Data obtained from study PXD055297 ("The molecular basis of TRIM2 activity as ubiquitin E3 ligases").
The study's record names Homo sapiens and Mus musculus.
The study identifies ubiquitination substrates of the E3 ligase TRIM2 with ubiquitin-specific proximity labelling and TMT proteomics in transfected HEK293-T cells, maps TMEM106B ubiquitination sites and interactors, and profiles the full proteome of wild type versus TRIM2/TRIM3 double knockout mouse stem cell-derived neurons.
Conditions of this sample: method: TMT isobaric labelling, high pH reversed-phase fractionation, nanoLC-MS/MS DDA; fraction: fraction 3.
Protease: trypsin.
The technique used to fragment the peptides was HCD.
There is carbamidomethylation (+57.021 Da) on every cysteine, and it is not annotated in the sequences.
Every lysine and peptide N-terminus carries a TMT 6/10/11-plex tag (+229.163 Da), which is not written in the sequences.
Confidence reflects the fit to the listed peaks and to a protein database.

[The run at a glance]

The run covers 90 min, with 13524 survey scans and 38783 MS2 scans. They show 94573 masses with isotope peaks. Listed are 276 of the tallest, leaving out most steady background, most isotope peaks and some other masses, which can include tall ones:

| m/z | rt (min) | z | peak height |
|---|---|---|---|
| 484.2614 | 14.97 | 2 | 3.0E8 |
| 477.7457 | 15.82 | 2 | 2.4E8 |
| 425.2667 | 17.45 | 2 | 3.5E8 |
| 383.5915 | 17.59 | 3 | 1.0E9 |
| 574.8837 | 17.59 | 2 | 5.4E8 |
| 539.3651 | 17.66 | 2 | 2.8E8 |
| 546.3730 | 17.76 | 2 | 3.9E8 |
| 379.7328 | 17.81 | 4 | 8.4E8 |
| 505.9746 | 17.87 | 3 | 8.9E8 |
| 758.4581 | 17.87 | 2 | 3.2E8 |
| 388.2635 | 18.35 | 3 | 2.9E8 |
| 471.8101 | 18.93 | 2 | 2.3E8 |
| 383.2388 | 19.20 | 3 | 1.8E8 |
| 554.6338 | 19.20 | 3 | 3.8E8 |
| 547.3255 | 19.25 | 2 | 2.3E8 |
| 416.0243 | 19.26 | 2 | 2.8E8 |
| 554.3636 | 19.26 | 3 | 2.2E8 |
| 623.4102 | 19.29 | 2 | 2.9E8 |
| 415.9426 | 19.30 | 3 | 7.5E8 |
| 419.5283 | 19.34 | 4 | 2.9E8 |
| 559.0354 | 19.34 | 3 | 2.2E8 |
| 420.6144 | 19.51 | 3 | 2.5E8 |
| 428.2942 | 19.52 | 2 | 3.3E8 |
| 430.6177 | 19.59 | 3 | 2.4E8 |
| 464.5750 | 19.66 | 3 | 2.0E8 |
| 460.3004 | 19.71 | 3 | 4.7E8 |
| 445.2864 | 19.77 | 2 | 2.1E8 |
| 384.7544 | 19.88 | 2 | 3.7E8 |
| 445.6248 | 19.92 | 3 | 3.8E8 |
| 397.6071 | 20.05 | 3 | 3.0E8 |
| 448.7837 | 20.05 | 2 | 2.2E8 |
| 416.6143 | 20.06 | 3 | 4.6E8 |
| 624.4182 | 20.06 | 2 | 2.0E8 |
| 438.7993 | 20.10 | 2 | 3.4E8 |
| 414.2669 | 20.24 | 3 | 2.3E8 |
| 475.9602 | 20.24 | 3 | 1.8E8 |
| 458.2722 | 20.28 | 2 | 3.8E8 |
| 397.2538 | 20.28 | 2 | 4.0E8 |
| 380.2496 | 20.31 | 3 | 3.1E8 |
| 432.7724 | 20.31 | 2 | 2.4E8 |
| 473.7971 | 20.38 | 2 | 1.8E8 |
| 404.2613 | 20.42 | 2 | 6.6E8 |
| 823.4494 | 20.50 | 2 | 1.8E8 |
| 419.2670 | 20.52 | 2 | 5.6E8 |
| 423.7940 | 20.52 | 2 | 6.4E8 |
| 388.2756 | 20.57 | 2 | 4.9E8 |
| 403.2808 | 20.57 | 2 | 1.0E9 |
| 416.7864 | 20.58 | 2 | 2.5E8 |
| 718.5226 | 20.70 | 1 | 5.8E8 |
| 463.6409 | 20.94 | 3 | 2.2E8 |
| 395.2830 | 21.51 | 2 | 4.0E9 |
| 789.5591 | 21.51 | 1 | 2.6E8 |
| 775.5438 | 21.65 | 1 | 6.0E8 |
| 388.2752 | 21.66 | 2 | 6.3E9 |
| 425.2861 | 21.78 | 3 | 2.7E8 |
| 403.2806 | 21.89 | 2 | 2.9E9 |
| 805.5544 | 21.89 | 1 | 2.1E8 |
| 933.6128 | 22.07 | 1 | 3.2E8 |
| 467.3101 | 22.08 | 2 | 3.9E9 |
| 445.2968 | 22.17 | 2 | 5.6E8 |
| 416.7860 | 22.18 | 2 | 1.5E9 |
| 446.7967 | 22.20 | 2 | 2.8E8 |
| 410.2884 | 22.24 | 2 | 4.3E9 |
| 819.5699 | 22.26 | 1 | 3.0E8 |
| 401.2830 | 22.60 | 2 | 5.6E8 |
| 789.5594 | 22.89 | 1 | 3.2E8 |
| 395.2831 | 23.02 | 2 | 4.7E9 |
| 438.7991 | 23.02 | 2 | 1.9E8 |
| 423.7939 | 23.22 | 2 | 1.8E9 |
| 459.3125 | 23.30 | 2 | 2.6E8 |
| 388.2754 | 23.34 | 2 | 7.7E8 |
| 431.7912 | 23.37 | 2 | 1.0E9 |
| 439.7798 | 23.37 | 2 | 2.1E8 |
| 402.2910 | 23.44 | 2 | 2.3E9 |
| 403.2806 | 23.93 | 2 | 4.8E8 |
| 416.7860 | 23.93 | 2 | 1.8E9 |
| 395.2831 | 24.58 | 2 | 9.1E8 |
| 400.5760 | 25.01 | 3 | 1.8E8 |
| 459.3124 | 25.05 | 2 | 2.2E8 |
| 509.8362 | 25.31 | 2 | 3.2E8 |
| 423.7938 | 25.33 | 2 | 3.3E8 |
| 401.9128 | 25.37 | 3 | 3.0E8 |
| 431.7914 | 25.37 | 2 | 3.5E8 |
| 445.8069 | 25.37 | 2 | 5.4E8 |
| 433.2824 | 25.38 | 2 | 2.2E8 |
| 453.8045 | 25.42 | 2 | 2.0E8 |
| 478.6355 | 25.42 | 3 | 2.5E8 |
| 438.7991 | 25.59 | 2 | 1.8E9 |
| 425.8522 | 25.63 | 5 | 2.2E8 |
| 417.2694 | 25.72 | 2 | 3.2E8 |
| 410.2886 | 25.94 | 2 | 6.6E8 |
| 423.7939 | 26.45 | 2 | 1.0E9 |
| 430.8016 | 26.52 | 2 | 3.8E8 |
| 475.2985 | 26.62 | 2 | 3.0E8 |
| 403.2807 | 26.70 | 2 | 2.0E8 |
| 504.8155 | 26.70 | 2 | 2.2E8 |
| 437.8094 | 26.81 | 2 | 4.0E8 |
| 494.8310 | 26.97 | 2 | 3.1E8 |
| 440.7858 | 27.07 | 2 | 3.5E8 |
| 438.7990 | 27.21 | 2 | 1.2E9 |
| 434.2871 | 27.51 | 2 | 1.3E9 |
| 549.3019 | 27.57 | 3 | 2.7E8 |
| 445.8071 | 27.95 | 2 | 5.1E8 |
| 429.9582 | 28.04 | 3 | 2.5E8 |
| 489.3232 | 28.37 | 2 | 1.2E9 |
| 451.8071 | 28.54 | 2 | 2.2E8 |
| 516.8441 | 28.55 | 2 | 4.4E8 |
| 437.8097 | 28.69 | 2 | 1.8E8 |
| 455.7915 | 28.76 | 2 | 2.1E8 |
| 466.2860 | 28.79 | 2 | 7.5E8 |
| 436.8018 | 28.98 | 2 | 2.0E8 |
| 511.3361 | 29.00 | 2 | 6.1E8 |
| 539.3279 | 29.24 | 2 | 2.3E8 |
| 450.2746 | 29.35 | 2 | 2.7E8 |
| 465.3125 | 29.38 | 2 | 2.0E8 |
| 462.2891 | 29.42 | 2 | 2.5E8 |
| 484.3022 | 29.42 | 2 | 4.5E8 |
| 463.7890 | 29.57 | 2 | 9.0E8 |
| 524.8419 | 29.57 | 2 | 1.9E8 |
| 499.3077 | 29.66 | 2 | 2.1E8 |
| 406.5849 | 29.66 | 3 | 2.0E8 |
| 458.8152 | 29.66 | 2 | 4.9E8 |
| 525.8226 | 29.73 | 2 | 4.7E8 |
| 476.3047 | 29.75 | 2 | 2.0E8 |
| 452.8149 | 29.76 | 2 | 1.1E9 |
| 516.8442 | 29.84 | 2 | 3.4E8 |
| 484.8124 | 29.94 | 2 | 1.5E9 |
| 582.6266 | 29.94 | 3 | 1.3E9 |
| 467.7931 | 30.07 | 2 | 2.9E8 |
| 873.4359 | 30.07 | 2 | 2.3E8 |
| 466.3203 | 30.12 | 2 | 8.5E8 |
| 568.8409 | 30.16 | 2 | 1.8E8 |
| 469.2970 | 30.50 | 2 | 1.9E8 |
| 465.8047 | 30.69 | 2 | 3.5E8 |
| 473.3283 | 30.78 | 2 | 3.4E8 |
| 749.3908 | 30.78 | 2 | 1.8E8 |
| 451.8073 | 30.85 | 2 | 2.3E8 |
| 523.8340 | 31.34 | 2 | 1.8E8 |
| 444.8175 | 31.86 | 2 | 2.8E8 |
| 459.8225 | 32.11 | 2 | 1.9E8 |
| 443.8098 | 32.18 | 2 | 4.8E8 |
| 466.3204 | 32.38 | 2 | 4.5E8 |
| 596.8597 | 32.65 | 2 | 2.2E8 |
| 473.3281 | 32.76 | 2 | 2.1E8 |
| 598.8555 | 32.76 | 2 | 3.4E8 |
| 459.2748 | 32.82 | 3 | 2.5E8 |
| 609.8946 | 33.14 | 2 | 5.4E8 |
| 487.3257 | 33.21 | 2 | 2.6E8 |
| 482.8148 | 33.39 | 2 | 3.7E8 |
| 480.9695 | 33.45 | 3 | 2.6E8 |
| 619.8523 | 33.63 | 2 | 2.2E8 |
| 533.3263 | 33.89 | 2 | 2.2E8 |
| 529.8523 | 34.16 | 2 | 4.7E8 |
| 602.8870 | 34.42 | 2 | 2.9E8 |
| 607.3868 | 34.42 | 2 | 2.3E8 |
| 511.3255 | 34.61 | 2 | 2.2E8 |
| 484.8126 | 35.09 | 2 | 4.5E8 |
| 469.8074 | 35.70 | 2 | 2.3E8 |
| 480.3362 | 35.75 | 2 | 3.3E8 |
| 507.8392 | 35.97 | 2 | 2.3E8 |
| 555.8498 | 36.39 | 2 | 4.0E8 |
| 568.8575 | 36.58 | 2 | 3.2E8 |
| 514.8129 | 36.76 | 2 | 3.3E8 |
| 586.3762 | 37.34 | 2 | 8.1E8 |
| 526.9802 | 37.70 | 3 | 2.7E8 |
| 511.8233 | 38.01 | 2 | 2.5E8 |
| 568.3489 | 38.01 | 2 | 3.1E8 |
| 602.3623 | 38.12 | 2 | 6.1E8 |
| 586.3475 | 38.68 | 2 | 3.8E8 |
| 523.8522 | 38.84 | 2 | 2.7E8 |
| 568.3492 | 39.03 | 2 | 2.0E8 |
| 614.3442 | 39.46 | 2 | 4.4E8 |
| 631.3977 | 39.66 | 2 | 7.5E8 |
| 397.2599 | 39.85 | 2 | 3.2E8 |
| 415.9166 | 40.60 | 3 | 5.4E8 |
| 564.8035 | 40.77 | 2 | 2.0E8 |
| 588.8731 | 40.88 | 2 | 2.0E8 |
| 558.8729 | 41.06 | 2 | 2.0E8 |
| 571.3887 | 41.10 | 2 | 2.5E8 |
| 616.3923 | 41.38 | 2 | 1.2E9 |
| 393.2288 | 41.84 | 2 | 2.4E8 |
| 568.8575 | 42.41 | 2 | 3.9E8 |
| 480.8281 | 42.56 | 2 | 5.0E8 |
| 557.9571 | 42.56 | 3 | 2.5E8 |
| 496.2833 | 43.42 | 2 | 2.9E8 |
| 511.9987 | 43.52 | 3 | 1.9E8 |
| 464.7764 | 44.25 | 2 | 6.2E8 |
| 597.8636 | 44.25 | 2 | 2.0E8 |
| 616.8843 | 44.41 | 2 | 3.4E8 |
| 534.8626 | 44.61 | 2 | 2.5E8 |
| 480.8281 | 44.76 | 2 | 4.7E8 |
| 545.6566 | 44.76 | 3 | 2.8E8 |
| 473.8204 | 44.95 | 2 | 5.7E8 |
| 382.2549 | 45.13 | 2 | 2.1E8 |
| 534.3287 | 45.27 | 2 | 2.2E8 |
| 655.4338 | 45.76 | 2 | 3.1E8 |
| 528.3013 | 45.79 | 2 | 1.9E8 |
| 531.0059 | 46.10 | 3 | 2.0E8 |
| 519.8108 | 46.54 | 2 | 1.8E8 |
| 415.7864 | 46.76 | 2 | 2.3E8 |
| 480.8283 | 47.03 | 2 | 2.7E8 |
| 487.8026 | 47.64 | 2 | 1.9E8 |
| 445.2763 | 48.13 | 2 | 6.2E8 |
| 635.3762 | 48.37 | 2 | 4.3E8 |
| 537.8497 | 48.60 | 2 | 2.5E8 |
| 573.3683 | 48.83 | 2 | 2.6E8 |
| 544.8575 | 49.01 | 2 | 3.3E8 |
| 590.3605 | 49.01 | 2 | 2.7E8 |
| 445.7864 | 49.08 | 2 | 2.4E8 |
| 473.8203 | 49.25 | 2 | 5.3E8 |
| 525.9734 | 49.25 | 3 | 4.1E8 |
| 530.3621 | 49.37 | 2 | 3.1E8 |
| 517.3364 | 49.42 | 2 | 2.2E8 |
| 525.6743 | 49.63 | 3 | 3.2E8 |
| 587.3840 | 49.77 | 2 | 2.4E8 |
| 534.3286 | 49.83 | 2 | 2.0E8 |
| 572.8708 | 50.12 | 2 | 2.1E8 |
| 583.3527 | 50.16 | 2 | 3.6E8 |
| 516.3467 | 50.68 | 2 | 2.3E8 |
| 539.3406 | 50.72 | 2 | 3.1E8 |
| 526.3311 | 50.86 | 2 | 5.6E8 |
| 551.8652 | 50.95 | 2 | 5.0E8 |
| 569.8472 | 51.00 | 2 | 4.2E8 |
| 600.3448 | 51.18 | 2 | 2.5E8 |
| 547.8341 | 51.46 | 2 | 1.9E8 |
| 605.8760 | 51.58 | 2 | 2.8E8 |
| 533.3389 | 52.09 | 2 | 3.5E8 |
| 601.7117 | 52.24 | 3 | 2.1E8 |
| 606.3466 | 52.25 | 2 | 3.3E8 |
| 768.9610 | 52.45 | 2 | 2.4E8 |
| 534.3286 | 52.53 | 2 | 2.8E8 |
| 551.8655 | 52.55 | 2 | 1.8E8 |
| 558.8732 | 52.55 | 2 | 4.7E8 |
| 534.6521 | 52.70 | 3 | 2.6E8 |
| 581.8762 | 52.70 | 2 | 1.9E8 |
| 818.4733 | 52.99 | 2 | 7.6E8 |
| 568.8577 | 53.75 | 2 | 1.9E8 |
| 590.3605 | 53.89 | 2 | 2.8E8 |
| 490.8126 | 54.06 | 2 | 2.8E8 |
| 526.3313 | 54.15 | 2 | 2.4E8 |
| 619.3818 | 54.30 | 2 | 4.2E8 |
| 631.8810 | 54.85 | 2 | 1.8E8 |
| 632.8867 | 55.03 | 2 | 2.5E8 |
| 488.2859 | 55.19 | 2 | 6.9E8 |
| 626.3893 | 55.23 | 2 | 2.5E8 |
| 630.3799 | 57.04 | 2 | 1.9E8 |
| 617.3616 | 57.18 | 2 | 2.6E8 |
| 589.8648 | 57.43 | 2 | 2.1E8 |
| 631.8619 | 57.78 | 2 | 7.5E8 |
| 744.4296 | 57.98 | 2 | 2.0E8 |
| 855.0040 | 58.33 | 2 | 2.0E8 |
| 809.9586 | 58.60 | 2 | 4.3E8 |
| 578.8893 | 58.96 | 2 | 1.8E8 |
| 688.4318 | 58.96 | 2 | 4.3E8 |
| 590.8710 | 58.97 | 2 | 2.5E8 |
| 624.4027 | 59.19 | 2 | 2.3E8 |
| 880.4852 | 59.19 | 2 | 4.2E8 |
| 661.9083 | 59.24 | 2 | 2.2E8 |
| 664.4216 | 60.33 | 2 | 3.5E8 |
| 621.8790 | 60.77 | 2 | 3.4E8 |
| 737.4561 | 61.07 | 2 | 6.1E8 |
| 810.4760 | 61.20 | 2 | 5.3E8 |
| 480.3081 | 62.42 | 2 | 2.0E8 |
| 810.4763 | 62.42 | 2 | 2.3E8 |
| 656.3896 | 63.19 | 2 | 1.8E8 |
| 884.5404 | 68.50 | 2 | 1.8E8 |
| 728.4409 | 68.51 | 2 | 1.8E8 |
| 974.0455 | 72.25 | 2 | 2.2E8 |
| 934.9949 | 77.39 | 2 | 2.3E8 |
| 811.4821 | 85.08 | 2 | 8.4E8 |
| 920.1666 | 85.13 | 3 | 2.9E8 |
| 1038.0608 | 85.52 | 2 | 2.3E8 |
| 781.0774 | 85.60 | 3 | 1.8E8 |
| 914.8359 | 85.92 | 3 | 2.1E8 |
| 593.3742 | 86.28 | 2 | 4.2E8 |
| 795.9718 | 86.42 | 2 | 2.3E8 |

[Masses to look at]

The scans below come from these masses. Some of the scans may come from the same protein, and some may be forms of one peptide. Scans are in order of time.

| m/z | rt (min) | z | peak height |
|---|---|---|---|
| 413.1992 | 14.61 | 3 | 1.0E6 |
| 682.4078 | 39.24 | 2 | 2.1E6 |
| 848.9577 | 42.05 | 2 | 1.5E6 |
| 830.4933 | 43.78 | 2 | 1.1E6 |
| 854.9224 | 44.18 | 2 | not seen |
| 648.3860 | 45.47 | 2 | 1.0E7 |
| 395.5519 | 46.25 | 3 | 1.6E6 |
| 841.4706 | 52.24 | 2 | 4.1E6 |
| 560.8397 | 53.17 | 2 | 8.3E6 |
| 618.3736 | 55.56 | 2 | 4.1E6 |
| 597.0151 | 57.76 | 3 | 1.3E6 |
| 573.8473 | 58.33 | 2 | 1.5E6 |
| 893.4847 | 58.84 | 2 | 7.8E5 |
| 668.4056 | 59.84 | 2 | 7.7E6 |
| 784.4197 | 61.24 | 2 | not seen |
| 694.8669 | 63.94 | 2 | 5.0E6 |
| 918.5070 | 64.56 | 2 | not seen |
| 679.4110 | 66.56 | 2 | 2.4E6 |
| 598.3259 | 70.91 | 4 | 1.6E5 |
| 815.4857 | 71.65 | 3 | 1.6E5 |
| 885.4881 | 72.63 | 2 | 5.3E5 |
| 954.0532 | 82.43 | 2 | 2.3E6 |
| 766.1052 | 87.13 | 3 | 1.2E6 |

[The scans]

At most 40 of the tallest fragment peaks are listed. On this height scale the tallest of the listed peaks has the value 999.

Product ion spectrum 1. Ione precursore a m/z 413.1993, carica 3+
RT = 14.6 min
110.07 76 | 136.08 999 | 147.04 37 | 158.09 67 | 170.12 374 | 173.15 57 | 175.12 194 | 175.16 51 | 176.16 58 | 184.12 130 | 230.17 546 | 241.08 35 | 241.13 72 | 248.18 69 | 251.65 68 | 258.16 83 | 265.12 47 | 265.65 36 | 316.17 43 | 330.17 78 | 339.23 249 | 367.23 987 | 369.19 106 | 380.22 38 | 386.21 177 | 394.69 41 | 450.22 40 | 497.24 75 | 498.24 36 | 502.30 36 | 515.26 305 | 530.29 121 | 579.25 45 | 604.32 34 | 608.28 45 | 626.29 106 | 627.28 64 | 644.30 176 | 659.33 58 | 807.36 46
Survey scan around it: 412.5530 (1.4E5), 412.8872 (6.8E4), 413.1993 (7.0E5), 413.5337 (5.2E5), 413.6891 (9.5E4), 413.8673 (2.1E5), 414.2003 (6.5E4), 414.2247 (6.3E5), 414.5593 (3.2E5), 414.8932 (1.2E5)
Sequence: HYEEQM[Oxidation]R (prob. 99%)
From: Traf2 and NCK-interacting protein kinase (Tnik, P83510)
Fragment assignments: 110.07 is immonium H, 136.08 is immonium Y, 158.09 is y1-NH3, 175.12 is y1, 184.12 is b1++, 230.17 is cleaved tag, 258.16 is y2-CH4SO, 265.65 is b2++, 330.17 is b3++, 339.23 is a1, 367.23 is b1, 386.21 is y3-CH4SO, 394.69 is b4++, 502.30 is a2, 515.26 is y4-CH4SO, 530.29 is b2, 579.25 is y4, 644.30 is y5-CH4SO, 659.33 is b3, 807.36 is y6-CH4SO

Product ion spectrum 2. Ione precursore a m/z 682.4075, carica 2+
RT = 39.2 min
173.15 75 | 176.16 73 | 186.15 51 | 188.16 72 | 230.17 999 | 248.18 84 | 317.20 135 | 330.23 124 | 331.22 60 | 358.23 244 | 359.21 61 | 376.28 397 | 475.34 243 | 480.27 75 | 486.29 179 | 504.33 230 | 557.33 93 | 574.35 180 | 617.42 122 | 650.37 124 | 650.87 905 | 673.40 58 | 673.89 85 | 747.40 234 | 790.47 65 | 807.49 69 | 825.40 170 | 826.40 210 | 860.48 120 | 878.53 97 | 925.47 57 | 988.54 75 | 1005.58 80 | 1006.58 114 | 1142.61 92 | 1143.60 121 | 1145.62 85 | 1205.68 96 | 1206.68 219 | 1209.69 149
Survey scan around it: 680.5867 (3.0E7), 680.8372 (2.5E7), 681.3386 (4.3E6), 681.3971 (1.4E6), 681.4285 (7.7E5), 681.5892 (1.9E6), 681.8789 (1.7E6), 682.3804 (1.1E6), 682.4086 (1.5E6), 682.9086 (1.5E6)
Sequence: QQAW[Trp->Kynurenin]IQK (prob. 90%)
From: Cell growth-regulating nucleolar protein (Lyar, Q08288)
Fragment assignments: 230.17 is cleaved tag, 330.23 is a1, 358.23 is b1, 376.28 is y1, 486.29 is b2, 504.33 is y2, 557.33 is b3, 617.42 is y3, 673.40 is precursor-H2O++, 673.89 is precursor-NH3++, 747.40 is b4, 790.47 is y4-NH3, 807.49 is y4, 860.48 is b5, 878.53 is y5, 988.54 is b6

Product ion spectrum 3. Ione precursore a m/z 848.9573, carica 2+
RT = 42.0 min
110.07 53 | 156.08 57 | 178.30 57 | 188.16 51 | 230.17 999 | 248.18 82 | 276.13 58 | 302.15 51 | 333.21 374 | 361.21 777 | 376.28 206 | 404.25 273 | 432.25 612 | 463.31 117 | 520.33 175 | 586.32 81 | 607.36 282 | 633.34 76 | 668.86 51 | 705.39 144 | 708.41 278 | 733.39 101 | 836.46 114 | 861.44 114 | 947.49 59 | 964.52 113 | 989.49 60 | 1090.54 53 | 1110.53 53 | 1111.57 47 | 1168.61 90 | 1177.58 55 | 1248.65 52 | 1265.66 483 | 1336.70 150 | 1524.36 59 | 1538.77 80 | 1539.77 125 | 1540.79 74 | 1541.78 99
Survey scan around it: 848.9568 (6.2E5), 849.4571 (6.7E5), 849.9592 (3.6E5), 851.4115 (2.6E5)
Sequence: MAPGFQQTSGSK (prob. 99%)
From: Glycerophosphodiester phosphodiesterase domain-containing protein 5 (Gdpd5, Q640M6)
Fragment assignments: 230.17 is cleaved tag, 276.13 is int. FQ, 302.15 is int. PGF, 333.21 is a1, 361.21 is b1, 376.28 is y1, 404.25 is a2, 432.25 is b2, 463.31 is y2, 520.33 is y3, 586.32 is b4, 607.36 is y4, 633.34 is y10++, 668.86 is y11++, 705.39 is a5, 708.41 is y5, 733.39 is b5, 836.46 is y6, 861.44 is b6, 947.49 is y7-NH3, 964.52 is y7, 989.49 is b7, 1168.61 is y9, 1177.58 is b9, 1248.65 is y10-NH3, 1265.66 is y10, 1336.70 is y11

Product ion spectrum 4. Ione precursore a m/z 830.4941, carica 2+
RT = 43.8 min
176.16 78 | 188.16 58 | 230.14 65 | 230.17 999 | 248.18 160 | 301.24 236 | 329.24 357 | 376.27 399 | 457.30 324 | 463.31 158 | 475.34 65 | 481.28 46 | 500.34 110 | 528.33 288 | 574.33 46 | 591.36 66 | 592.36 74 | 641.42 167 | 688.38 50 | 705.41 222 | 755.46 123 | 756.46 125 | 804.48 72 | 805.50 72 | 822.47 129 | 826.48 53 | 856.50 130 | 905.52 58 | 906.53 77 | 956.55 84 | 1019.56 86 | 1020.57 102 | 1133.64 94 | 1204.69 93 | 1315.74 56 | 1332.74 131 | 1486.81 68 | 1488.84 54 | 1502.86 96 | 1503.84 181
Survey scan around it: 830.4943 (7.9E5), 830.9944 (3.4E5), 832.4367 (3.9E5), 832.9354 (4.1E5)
Sequence: VQALNTVNQSK (prob. 99%)
From: SH3 and PX domain-containing protein 2A (Sh3pxd2a, O89032)
Fragment assignments: 230.17 is cleaved tag, 301.24 is a1, 329.24 is b1, 376.27 is y1, 457.30 is b2, 463.31 is y2, 500.34 is a3, 528.33 is b3, 574.33 is y3-NH3, 591.36 is y3, 641.42 is b4, 688.38 is y4-NH3, 705.41 is y4, 755.46 is b5, 804.48 is y5, 856.50 is b6, 905.52 is y6, 1019.56 is y7

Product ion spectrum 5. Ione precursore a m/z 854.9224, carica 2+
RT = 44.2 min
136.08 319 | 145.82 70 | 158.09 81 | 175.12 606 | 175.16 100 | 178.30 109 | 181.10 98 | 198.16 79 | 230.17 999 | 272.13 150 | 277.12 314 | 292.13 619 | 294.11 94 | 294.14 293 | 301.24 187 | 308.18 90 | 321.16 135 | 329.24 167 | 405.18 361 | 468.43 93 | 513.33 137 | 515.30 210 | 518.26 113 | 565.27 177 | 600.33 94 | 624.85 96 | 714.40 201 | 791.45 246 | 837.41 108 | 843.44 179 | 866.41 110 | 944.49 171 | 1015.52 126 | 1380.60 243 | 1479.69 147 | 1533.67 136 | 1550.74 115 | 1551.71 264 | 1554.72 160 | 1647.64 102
Sequence: VGEAQETAEEFNR (prob. 99%)
From: Cyclin-D1-binding protein 1 (Ccndbp1, Q3TVC7)
Fragment assignments: 158.09 is y1-NH3, 175.12 is y1, 230.17 is cleaved tag, 272.13 is y2-NH3, 301.24 is a1, 329.24 is b1, 515.30 is b3, 565.27 is y4, 714.40 is b5, 843.44 is b6, 866.41 is y7, 944.49 is b7, 1015.52 is b8, 1380.60 is y12

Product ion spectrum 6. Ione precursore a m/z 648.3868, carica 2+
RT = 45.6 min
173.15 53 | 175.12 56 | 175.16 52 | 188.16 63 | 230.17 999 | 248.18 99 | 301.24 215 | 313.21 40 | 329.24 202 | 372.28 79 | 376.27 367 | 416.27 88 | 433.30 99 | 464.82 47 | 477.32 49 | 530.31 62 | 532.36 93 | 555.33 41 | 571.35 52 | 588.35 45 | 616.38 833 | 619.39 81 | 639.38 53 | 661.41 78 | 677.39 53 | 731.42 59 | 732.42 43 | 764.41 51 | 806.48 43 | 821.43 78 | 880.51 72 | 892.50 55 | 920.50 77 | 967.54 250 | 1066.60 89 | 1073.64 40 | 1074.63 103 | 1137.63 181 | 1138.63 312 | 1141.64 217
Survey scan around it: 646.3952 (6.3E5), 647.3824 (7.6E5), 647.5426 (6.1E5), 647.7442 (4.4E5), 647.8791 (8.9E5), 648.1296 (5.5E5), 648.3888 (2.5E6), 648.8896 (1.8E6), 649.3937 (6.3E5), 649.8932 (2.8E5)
Sequence: VSGGFSGVK (prob. 90%)
From: Mannosyl-oligosaccharide 1,2-alpha-mannosidase IB (Man1a2, P39098)
Fragment assignments: 230.17 is cleaved tag, 301.24 is a1, 329.24 is b1, 376.27 is y1, 416.27 is b2, 530.31 is b4, 532.36 is y3, 619.39 is y4, 639.38 is precursor-H2O++, 677.39 is b5, 764.41 is b6, 821.43 is b7, 880.51 is y7, 892.50 is a8, 920.50 is b8, 967.54 is y8

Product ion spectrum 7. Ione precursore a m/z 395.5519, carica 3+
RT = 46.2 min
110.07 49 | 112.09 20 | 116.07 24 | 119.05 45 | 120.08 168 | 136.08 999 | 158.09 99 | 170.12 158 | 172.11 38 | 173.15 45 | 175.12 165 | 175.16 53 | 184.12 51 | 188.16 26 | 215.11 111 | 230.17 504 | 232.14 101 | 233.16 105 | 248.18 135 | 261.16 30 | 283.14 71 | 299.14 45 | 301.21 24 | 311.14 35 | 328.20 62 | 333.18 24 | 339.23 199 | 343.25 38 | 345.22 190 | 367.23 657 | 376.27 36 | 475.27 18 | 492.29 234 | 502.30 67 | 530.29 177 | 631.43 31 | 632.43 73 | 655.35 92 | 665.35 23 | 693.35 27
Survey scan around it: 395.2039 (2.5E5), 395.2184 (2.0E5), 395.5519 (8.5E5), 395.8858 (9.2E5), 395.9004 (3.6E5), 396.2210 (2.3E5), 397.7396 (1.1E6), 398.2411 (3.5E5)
Sequence: HYYFLGR (prob. 99%)
From: Ubiquitin-protein ligase E3C (Ube3c, Q80U95)
Fragment assignments: 110.07 is immonium H, 112.09 is immonium R-NH3, 120.08 is immonium F, 136.08 is immonium Y, 158.09 is y1-NH3, 175.12 is y1, 184.12 is b1++, 215.11 is y2-NH3, 230.17 is cleaved tag, 232.14 is y2, 233.16 is int. FL-CO, 261.16 is int. FL, 283.14 is int. YF-CO, 311.14 is int. YF, 328.20 is y3-NH3, 339.23 is a1, 345.22 is y3, 367.23 is b1, 475.27 is y4-NH3, 492.29 is y4, 502.30 is a2, 530.29 is b2, 655.35 is y5, 665.35 is a3, 693.35 is b3

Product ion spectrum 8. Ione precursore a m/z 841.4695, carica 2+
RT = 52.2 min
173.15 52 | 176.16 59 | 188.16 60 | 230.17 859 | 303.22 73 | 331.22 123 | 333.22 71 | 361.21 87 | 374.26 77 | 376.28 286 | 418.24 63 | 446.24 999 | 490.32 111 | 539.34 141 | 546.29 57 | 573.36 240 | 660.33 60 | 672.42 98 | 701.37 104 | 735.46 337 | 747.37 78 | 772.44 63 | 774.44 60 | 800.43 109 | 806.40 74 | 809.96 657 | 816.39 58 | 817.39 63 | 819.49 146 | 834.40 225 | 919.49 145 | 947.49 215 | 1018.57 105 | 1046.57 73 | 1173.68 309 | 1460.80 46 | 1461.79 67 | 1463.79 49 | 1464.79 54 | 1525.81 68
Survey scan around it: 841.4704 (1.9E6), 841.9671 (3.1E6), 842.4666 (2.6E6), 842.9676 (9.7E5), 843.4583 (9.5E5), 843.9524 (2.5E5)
Sequence: MGQNSSIPVYK (prob. 99%)
From: Acetoacetyl-CoA synthetase (Aacs, Q9D2R0)
Fragment assignments: 230.17 is cleaved tag, 333.22 is a1, 361.21 is b1, 376.28 is y1, 418.24 is b2, 539.34 is y2, 546.29 is b3, 660.33 is b4, 735.46 is y4, 747.37 is b5, 806.40 is a6, 816.39 is b6-H2O, 834.40 is b6, 947.49 is b7

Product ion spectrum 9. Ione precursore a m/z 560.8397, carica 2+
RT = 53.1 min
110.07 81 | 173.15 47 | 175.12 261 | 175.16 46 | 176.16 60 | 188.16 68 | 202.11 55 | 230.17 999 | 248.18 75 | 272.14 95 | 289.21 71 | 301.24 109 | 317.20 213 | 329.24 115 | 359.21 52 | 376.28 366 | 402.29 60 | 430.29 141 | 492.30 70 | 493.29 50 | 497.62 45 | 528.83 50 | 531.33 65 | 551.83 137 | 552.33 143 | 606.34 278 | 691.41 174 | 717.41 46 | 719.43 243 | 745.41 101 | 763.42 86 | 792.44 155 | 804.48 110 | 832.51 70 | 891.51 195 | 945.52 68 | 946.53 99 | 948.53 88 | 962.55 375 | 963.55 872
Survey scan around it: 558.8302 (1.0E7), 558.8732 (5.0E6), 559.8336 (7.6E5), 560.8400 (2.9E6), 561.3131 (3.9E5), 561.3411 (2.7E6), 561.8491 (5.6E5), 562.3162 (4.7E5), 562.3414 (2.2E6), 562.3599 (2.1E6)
Sequence: VYNLINR (prob. 99%)
From: Traf2 and NCK-interacting protein kinase (Tnik, P83510)
Fragment assignments: 175.12 is y1, 230.17 is cleaved tag, 272.14 is y2-NH3, 301.24 is a1, 329.24 is b1, 492.30 is b2, 551.83 is precursor-H2O++, 552.33 is precursor-NH3++, 606.34 is b3, 719.43 is b4, 792.44 is y6, 832.51 is b5

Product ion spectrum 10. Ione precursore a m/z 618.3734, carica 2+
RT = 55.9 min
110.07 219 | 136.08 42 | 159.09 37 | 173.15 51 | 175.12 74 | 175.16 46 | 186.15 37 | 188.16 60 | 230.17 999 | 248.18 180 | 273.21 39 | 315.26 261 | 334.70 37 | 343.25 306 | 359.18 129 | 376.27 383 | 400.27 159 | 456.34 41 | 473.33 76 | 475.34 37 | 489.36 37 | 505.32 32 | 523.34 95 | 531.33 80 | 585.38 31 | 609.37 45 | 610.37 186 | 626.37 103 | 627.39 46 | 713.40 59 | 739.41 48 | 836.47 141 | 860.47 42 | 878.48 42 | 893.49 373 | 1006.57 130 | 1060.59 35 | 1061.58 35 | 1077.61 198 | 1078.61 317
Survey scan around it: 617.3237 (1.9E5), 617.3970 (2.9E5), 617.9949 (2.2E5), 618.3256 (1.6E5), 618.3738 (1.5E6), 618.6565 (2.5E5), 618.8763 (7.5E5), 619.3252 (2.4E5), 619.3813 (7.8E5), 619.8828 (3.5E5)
Sequence: LGPESFK (prob. 99%)
From: Mannosyl-oligosaccharide 1,2-alpha-mannosidase IB (Man1a2, P39098)
Fragment assignments: 230.17 is cleaved tag, 315.26 is a1, 343.25 is b1, 376.27 is y1, 400.27 is b2, 523.34 is y2, 609.37 is precursor-H2O++, 610.37 is y3, 626.37 is b4, 713.40 is b5, 836.47 is y5, 860.47 is b6, 893.49 is y6

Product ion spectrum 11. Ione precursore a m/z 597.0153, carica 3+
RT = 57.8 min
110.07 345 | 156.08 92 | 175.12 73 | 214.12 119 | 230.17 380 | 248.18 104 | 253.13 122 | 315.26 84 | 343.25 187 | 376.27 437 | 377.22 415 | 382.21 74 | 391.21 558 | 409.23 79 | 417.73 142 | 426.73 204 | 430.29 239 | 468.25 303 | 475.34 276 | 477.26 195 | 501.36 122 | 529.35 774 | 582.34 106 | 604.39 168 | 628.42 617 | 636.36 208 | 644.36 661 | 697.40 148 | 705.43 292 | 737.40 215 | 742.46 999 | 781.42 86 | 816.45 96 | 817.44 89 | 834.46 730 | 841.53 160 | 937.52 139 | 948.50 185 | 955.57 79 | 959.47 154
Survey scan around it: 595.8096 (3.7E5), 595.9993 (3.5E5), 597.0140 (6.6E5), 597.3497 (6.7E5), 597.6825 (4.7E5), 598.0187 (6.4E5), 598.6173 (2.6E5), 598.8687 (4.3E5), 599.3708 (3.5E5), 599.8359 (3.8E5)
Sequence: ISVVNVNPTNIRPH (prob. 99%)
From: Traf2 and NCK-interacting protein kinase (Tnik, P83510)
Fragment assignments: 110.07 is immonium H, 156.08 is y1, 214.12 is int. VN, 230.17 is cleaved tag, 253.13 is y2, 315.26 is a1, 343.25 is b1, 409.23 is y3, 417.73 is y7++, 430.29 is b2, 501.36 is a3, 529.35 is b3, 582.34 is int. PTNIR, 628.42 is b4, 636.36 is y5, 737.40 is y6, 742.46 is b5, 816.45 is y7-H2O, 834.46 is y7, 841.53 is b6, 948.50 is y8, 955.57 is b7

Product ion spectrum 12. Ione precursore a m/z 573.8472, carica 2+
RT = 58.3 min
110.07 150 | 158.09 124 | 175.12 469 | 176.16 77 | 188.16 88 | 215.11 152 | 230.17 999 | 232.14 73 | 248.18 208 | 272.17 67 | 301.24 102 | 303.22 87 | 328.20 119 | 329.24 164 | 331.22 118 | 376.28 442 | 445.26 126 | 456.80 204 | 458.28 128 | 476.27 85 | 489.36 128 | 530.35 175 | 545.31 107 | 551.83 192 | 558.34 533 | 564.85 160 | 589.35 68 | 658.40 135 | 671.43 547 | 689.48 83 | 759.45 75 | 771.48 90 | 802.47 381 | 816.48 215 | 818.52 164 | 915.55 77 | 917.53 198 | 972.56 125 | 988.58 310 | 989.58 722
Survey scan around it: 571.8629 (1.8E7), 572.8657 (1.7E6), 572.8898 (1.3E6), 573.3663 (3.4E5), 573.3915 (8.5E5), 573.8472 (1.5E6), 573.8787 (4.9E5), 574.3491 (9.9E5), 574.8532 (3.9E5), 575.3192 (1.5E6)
Sequence: TGGIIMLGR (prob. 99%)
From: Acetoacetyl-CoA synthetase (Aacs, Q9D2R0)
Fragment assignments: 158.09 is y1-NH3, 175.12 is y1, 215.11 is y2-NH3, 230.17 is cleaved tag, 232.14 is y2, 303.22 is a1, 328.20 is y3-NH3, 331.22 is b1, 445.26 is b3, 476.27 is y4, 530.35 is a4, 558.34 is b4, 564.85 is precursor-H2O++, 589.35 is y5, 671.43 is b5, 759.45 is y7, 802.47 is b6, 816.48 is y8, 915.55 is b7

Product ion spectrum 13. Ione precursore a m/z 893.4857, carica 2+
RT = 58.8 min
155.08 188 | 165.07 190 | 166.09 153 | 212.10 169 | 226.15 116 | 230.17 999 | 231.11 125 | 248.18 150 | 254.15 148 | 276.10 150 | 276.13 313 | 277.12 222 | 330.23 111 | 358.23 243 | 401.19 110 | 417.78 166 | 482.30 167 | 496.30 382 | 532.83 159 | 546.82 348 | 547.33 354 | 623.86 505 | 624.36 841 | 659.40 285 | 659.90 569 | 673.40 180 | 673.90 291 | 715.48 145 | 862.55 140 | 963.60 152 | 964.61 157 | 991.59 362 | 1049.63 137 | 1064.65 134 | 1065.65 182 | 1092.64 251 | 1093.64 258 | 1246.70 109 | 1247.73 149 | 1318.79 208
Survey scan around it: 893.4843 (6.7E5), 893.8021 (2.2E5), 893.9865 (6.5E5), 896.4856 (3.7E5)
Sequence: QKFETPGVM[Oxidation]QF (prob. 99%)
From: 2-oxoglutarate dehydrogenase-like, mitochondrial (Ogdhl, E9Q7L0)
Fragment assignments: 166.09 is y1, 230.17 is cleaved tag, 254.15 is int. PGV, 276.13 is y2-H2O, 277.12 is y2-NH3, 330.23 is a1, 358.23 is b1, 401.19 is int. PGVM[Oxidation], 546.82 is b5++, 547.33 is b5++ M+1, 623.86 is b7++, 673.40 is b8++, 673.90 is b8++ M+1, 715.48 is b2, 862.55 is b3, 963.60 is a4, 964.61 is a4 M+1, 991.59 is b4, 1064.65 is a5, 1092.64 is b5, 1093.64 is b5 M+1, 1246.70 is b7

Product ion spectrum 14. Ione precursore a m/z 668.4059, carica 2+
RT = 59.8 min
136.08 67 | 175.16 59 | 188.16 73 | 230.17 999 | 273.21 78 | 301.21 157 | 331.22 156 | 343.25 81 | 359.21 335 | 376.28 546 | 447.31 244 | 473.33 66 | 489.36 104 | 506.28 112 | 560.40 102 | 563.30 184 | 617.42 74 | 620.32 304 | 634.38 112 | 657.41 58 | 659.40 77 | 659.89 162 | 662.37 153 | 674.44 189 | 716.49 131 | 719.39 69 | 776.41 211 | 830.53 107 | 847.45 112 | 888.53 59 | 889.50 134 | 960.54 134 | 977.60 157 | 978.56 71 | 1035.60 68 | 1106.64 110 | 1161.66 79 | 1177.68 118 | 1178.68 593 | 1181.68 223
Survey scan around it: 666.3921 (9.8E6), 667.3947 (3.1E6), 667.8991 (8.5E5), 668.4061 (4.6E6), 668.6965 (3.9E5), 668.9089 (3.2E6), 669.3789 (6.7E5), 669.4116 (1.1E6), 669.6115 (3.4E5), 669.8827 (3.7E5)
Sequence: AFGDVQLK (prob. 99%)
From: [Pyruvate dehydrogenase [acetyl-transferring]]-phosphatase 2, mitochondrial (Pdp2, Q504M2)
Fragment assignments: 230.17 is cleaved tag, 273.21 is a1, 301.21 is b1, 376.28 is y1, 489.36 is y2, 617.42 is y3, 620.32 is b4, 659.40 is precursor-H2O++, 659.89 is precursor-NH3++, 716.49 is y4, 719.39 is b5, 847.45 is b6, 888.53 is y6, 960.54 is b7, 1035.60 is y7

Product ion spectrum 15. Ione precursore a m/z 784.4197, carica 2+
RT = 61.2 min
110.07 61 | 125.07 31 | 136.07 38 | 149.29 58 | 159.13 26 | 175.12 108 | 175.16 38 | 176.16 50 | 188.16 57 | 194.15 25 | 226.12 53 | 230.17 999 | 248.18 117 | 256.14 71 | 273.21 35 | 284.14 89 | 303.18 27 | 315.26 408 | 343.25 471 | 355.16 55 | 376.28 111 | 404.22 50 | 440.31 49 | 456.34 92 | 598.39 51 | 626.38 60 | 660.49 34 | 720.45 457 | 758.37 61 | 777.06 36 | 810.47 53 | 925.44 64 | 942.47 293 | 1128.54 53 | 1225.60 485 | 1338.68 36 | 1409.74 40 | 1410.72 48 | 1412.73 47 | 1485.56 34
Sequence: LPWPSPQETQR (prob. 90%)
From: Cyclin-D1-binding protein 1 (Ccndbp1, Q3TVC7)
Fragment assignments: 175.12 is y1, 226.12 is int. PQ, 230.17 is cleaved tag, 256.14 is int. PW-CO, 284.14 is int. PW, 303.18 is y2, 315.26 is a1, 343.25 is b1, 355.16 is int. PQE, 404.22 is y3, 440.31 is b2, 598.39 is a3, 626.38 is b3, 758.37 is y6, 810.47 is b5, 925.44 is y8-NH3, 942.47 is y8, 1128.54 is y9, 1225.60 is y10

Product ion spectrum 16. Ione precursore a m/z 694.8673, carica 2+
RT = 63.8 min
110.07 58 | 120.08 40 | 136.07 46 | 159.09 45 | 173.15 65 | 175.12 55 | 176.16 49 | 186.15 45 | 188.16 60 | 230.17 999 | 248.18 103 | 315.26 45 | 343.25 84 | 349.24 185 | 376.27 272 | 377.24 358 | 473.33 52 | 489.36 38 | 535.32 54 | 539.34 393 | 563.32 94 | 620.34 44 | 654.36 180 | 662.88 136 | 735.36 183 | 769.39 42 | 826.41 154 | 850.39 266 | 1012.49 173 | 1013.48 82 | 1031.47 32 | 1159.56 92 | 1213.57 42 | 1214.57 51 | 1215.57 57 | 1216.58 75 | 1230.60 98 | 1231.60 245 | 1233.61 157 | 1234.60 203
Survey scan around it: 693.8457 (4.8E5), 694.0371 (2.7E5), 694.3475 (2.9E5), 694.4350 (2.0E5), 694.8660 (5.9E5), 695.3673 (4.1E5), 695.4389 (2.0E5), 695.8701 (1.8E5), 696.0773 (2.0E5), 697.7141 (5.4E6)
Sequence: FWGDDYK (prob. 99%)
From: Cell growth-regulating nucleolar protein (Lyar, Q08288)
Fragment assignments: 120.08 is immonium F, 136.07 is immonium Y, 159.09 is immonium W, 230.17 is cleaved tag, 349.24 is a1, 376.27 is y1, 377.24 is b1, 535.32 is a2, 539.34 is y2, 563.32 is b2, 620.34 is b3, 654.36 is y3, 735.36 is b4, 769.39 is y4, 826.41 is y5, 850.39 is b5, 1012.49 is y6

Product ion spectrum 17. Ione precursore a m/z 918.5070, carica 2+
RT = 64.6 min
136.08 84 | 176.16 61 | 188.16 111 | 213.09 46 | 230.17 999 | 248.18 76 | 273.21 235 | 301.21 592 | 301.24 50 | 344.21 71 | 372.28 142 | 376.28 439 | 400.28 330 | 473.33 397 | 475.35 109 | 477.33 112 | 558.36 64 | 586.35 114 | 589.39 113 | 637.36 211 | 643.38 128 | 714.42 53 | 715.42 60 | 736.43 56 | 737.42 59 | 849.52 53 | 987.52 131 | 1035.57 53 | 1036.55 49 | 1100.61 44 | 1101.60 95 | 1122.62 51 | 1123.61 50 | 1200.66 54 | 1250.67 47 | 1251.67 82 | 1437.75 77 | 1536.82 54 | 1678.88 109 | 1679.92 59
Sequence: AVWGASGELVCTK (prob. 99%)
From: Acetoacetyl-CoA synthetase (Aacs, Q9D2R0)
Fragment assignments: 230.17 is cleaved tag, 273.21 is a1, 301.21 is b1, 372.28 is a2, 376.28 is y1, 400.28 is b2, 477.33 is y2, 558.36 is a3, 586.35 is b3, 637.36 is y3, 643.38 is b4, 714.42 is b5, 736.43 is y4, 849.52 is y5, 987.52 is b8, 1035.57 is y7, 1100.61 is b9, 1122.62 is y8, 1250.67 is y10

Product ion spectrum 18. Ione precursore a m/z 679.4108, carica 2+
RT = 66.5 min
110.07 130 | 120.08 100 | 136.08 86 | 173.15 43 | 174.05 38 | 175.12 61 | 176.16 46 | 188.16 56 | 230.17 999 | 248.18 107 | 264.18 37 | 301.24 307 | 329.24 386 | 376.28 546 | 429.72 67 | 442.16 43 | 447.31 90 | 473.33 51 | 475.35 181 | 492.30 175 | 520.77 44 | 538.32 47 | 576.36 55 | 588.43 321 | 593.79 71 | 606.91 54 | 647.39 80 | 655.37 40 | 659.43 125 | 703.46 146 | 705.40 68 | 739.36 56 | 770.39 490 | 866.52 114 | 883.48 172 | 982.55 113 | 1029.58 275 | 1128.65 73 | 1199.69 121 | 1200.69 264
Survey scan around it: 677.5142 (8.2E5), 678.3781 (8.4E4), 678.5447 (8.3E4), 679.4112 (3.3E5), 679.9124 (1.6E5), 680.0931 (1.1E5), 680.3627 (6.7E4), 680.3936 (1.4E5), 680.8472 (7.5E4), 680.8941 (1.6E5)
Sequence: VYYDLVK (prob. 99%)
From: 2-oxoglutarate dehydrogenase-like, mitochondrial (Ogdhl, E9Q7L0)
Fragment assignments: 136.08 is immonium Y, 230.17 is cleaved tag, 301.24 is a1, 329.24 is b1, 376.28 is y1, 442.16 is int. YYD, 475.35 is y2, 492.30 is b2, 588.43 is y3, 655.37 is b3, 703.46 is y4, 770.39 is b4, 866.52 is y5, 883.48 is b5, 982.55 is b6, 1029.58 is y6

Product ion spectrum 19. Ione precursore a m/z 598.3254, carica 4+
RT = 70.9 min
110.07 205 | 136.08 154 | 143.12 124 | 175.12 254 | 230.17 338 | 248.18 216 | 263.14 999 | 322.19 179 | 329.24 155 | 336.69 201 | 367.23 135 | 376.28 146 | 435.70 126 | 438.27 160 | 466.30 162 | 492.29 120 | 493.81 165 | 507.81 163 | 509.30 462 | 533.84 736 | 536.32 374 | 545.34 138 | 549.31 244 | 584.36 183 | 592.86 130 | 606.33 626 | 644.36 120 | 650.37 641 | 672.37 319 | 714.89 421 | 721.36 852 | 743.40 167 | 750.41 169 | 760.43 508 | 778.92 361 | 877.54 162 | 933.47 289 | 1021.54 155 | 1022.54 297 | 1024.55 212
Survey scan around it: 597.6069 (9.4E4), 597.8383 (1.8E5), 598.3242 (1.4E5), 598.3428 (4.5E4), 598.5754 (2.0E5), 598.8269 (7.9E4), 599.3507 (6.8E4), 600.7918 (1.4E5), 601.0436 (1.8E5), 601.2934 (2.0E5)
Sequence: VHLLNAHGLDEAGIDGGGIFR (prob. 99%)
From: Ubiquitin-protein ligase E3C (Ube3c, Q80U95)
Fragment assignments: 110.07 is immonium H, 175.12 is y1, 230.17 is cleaved tag, 322.19 is y2, 329.24 is b1, 466.30 is b2, 492.29 is y4, 507.81 is b7++, 536.32 is b8++, 549.31 is y5, 592.86 is b9++, 606.33 is y6, 650.37 is b10++, 714.89 is b11++, 721.36 is y7, 750.41 is b12++, 778.92 is b13++, 877.54 is b6

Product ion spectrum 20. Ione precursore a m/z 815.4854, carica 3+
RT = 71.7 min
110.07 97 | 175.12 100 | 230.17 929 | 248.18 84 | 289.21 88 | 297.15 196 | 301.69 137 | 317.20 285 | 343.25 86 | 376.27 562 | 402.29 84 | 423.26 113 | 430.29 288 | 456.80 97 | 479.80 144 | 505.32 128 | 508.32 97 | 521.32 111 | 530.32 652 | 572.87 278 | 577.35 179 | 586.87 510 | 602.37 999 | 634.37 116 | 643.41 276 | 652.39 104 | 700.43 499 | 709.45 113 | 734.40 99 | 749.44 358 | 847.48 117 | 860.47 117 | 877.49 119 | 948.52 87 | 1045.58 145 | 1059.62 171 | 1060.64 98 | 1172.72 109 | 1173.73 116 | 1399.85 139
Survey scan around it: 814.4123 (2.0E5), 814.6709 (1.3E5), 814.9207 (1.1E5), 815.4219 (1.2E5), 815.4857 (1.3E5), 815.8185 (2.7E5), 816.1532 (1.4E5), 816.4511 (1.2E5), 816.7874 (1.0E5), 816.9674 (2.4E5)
Sequence: EKEITIINPAQFPEK (prob. 99%)
From: Translation factor Guf1, mitochondrial (Guf1, Q8C3X4)
Fragment assignments: 230.17 is cleaved tag, 297.15 is int. PAQ, 301.69 is y3++, 376.27 is y1, 423.26 is b3++, 479.80 is b4++, 505.32 is y2, 521.32 is b5-H2O++, 530.32 is b5++, 586.87 is b6++, 602.37 is y3, 643.41 is b7++, 700.43 is b8++, 749.44 is y4, 860.47 is y5-NH3, 877.49 is y5, 948.52 is y6, 1045.58 is y7, 1172.72 is b6, 1173.73 is b6 M+1, 1399.85 is b8

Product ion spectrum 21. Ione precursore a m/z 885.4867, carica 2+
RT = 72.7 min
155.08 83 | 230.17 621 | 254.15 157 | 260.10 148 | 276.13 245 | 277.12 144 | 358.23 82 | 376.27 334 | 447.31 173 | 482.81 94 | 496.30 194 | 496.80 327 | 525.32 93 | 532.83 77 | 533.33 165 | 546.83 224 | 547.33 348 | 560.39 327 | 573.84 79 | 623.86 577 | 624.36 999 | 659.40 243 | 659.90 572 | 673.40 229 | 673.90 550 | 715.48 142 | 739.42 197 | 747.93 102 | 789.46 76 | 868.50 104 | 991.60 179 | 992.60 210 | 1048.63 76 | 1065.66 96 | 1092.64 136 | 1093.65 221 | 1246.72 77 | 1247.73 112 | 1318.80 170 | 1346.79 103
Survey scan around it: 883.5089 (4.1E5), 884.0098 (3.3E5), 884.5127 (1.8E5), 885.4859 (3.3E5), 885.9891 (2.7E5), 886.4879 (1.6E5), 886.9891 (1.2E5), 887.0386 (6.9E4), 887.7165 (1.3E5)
Compared with scan 13, the neutral mass is about 16.00 Da lighter. Shared peaks include scan 13's b1, b2, b4, b5, b5++, b7, b7++ and b8++.
Sequence: QKFETPGVMQF (prob. 99%)
From: 2-oxoglutarate dehydrogenase-like, mitochondrial (Ogdhl, E9Q7L0)
Fragment assignments: 230.17 is cleaved tag, 276.13 is y2-H2O, 277.12 is y2-NH3, 358.23 is b1, 546.83 is b5++, 623.86 is b7++, 673.40 is b8++, 715.48 is b2, 991.60 is b4, 992.60 is b4 M+1, 1092.64 is b5, 1246.72 is b7, 1247.73 is b7 M+1

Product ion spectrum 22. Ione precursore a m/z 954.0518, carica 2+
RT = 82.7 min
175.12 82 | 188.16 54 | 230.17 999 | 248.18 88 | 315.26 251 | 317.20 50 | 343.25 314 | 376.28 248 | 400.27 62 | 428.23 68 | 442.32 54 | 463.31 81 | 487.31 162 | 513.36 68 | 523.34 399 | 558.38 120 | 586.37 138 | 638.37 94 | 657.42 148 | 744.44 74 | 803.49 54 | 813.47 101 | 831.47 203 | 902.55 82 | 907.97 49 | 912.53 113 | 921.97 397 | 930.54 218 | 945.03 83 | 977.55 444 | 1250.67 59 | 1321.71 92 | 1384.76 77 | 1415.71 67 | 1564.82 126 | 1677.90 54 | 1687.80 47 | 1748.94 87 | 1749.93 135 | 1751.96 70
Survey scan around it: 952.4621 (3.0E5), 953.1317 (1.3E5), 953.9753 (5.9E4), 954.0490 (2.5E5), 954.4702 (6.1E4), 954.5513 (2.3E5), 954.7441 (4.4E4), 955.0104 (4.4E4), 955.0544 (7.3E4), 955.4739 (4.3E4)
Sequence: IGSVASSVPLEDFK (prob. 99%)
From: 2-oxoglutarate dehydrogenase-like, mitochondrial (Ogdhl, E9Q7L0)
Fragment assignments: 230.17 is cleaved tag, 315.26 is a1, 343.25 is b1, 376.28 is y1, 400.27 is b2, 487.31 is b3, 523.34 is y2, 558.38 is a4, 586.37 is b4, 638.37 is y3, 657.42 is b5, 744.44 is b6, 813.47 is b7-H2O, 831.47 is b7, 902.55 is a8, 912.53 is b8-H2O, 930.54 is b8, 977.55 is y6, 1250.67 is y9, 1321.71 is y10, 1384.76 is b12

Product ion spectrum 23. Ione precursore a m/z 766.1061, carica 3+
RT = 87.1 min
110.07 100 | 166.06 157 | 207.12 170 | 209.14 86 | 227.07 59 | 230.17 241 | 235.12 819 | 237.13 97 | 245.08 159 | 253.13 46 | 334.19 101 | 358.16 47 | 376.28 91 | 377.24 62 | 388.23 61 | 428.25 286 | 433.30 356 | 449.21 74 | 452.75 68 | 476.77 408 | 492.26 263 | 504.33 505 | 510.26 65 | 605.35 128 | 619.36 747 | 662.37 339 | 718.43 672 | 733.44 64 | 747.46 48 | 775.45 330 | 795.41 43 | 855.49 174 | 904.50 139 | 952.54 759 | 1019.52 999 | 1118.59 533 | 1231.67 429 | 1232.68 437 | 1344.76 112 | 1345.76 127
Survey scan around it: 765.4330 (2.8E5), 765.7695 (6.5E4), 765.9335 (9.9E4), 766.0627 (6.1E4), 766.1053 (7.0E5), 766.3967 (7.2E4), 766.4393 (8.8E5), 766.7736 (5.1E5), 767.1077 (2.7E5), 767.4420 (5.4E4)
Sequence: FDLGLEDVLIPHVDAGK (prob. 99%)
From: Mannosyl-oligosaccharide 1,2-alpha-mannosidase IB (Man1a2, P39098)
Fragment assignments: 110.07 is immonium H, 207.12 is int. PH-CO, 209.14 is int. HV-CO, 227.07 is int. ED-H2O, 230.17 is cleaved tag, 235.12 is int. PH, 237.13 is int. HV, 245.08 is int. ED, 334.19 is int. PHV, 358.16 is int. LED, 376.28 is y1, 377.24 is b1, 428.25 is y6++, 433.30 is y2, 449.21 is int. PHVD, 476.77 is y7++, 492.26 is b2, 504.33 is y3, 605.35 is b3, 619.36 is y4, 662.37 is b4, 718.43 is y5, 747.46 is a5, 775.45 is b5, 855.49 is y6, 904.50 is b6, 952.54 is y7, 1019.52 is b7, 1118.59 is b8, 1231.67 is b9, 1232.68 is b9 M+1, 1344.76 is b10, 1345.76 is b10 M+1

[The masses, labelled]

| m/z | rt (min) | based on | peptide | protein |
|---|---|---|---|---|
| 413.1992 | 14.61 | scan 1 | HYEEQM[Oxidation]R | Tnik |
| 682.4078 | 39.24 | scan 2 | QQAW[Trp->Kynurenin]IQK | Lyar |
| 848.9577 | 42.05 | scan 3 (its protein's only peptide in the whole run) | MAPGFQQTSGSK | Gdpd5 (rests on one peptide) |
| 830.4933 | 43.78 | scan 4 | VQALNTVNQSK | Sh3pxd2a |
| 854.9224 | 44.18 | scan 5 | VGEAQETAEEFNR | Ccndbp1 |
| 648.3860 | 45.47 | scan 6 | VSGGFSGVK | Man1a2 |
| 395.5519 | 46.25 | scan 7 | HYYFLGR | Ube3c |
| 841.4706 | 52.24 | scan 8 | MGQNSSIPVYK | Aacs |
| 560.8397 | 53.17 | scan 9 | VYNLINR | Tnik |
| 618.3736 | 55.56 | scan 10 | LGPESFK | Man1a2 |
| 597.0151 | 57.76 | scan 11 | ISVVNVNPTNIRPH | Tnik |
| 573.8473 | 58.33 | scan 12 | TGGIIMLGR | Aacs |
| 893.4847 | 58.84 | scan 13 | QKFETPGVM[Oxidation]QF | Ogdhl |
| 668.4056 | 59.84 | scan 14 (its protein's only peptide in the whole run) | AFGDVQLK | Pdp2 (rests on one peptide) |
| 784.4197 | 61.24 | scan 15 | LPWPSPQETQR | Ccndbp1 |
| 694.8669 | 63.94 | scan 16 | FWGDDYK | Lyar |
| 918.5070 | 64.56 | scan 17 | AVWGASGELVCTK | Aacs |
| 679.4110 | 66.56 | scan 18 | VYYDLVK | Ogdhl |
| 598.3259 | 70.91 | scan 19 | VHLLNAHGLDEAGIDGGGIFR | Ube3c |
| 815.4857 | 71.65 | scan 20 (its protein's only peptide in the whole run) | EKEITIINPAQFPEK | Guf1 (rests on one peptide) |
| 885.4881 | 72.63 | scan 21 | QKFETPGVMQF | Ogdhl |
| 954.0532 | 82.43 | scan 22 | IGSVASSVPLEDFK | Ogdhl |
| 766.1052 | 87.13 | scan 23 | FDLGLEDVLIPHVDAGK | Man1a2 |

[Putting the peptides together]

- Scans 1, 9 and 11: 3 peptides of Traf2 and NCK-interacting protein kinase (Tnik, P83510). These scans cover residues 426-432, 983-996 and 1042-1048 of its 1323 residues.
- Scans 2 and 16: 2 peptides of Cell growth-regulating nucleolar protein (Lyar, Q08288). These scans cover residues 40-46 and 74-80 of its 388 residues.
- Scans 5 and 15: 2 peptides of Cyclin-D1-binding protein 1 (Ccndbp1, Q3TVC7). These scans cover residues 34-46 and 74-84 of its 356 residues.
- Scans 6, 10 and 23: 3 peptides of Mannosyl-oligosaccharide 1,2-alpha-mannosidase IB (Man1a2, P39098). These scans cover residues 66-82, 505-511 and 567-575 of its 641 residues.
- Scans 7 and 19: 2 peptides of Ubiquitin-protein ligase E3C (Ube3c, Q80U95). These scans cover residues 754-774 and 817-823 of its 1083 residues.
- Scans 8, 12 and 17: 3 peptides of Acetoacetyl-CoA synthetase (Aacs, Q9D2R0). These scans cover residues 446-456, 477-489 and 531-539 of its 672 residues.
- Scans 13, 18, 21 and 22: 3 peptides of 2-oxoglutarate dehydrogenase-like, mitochondrial (Ogdhl, E9Q7L0). These scans cover residues 242-252, 623-636 and 913-919 of its 1029 residues.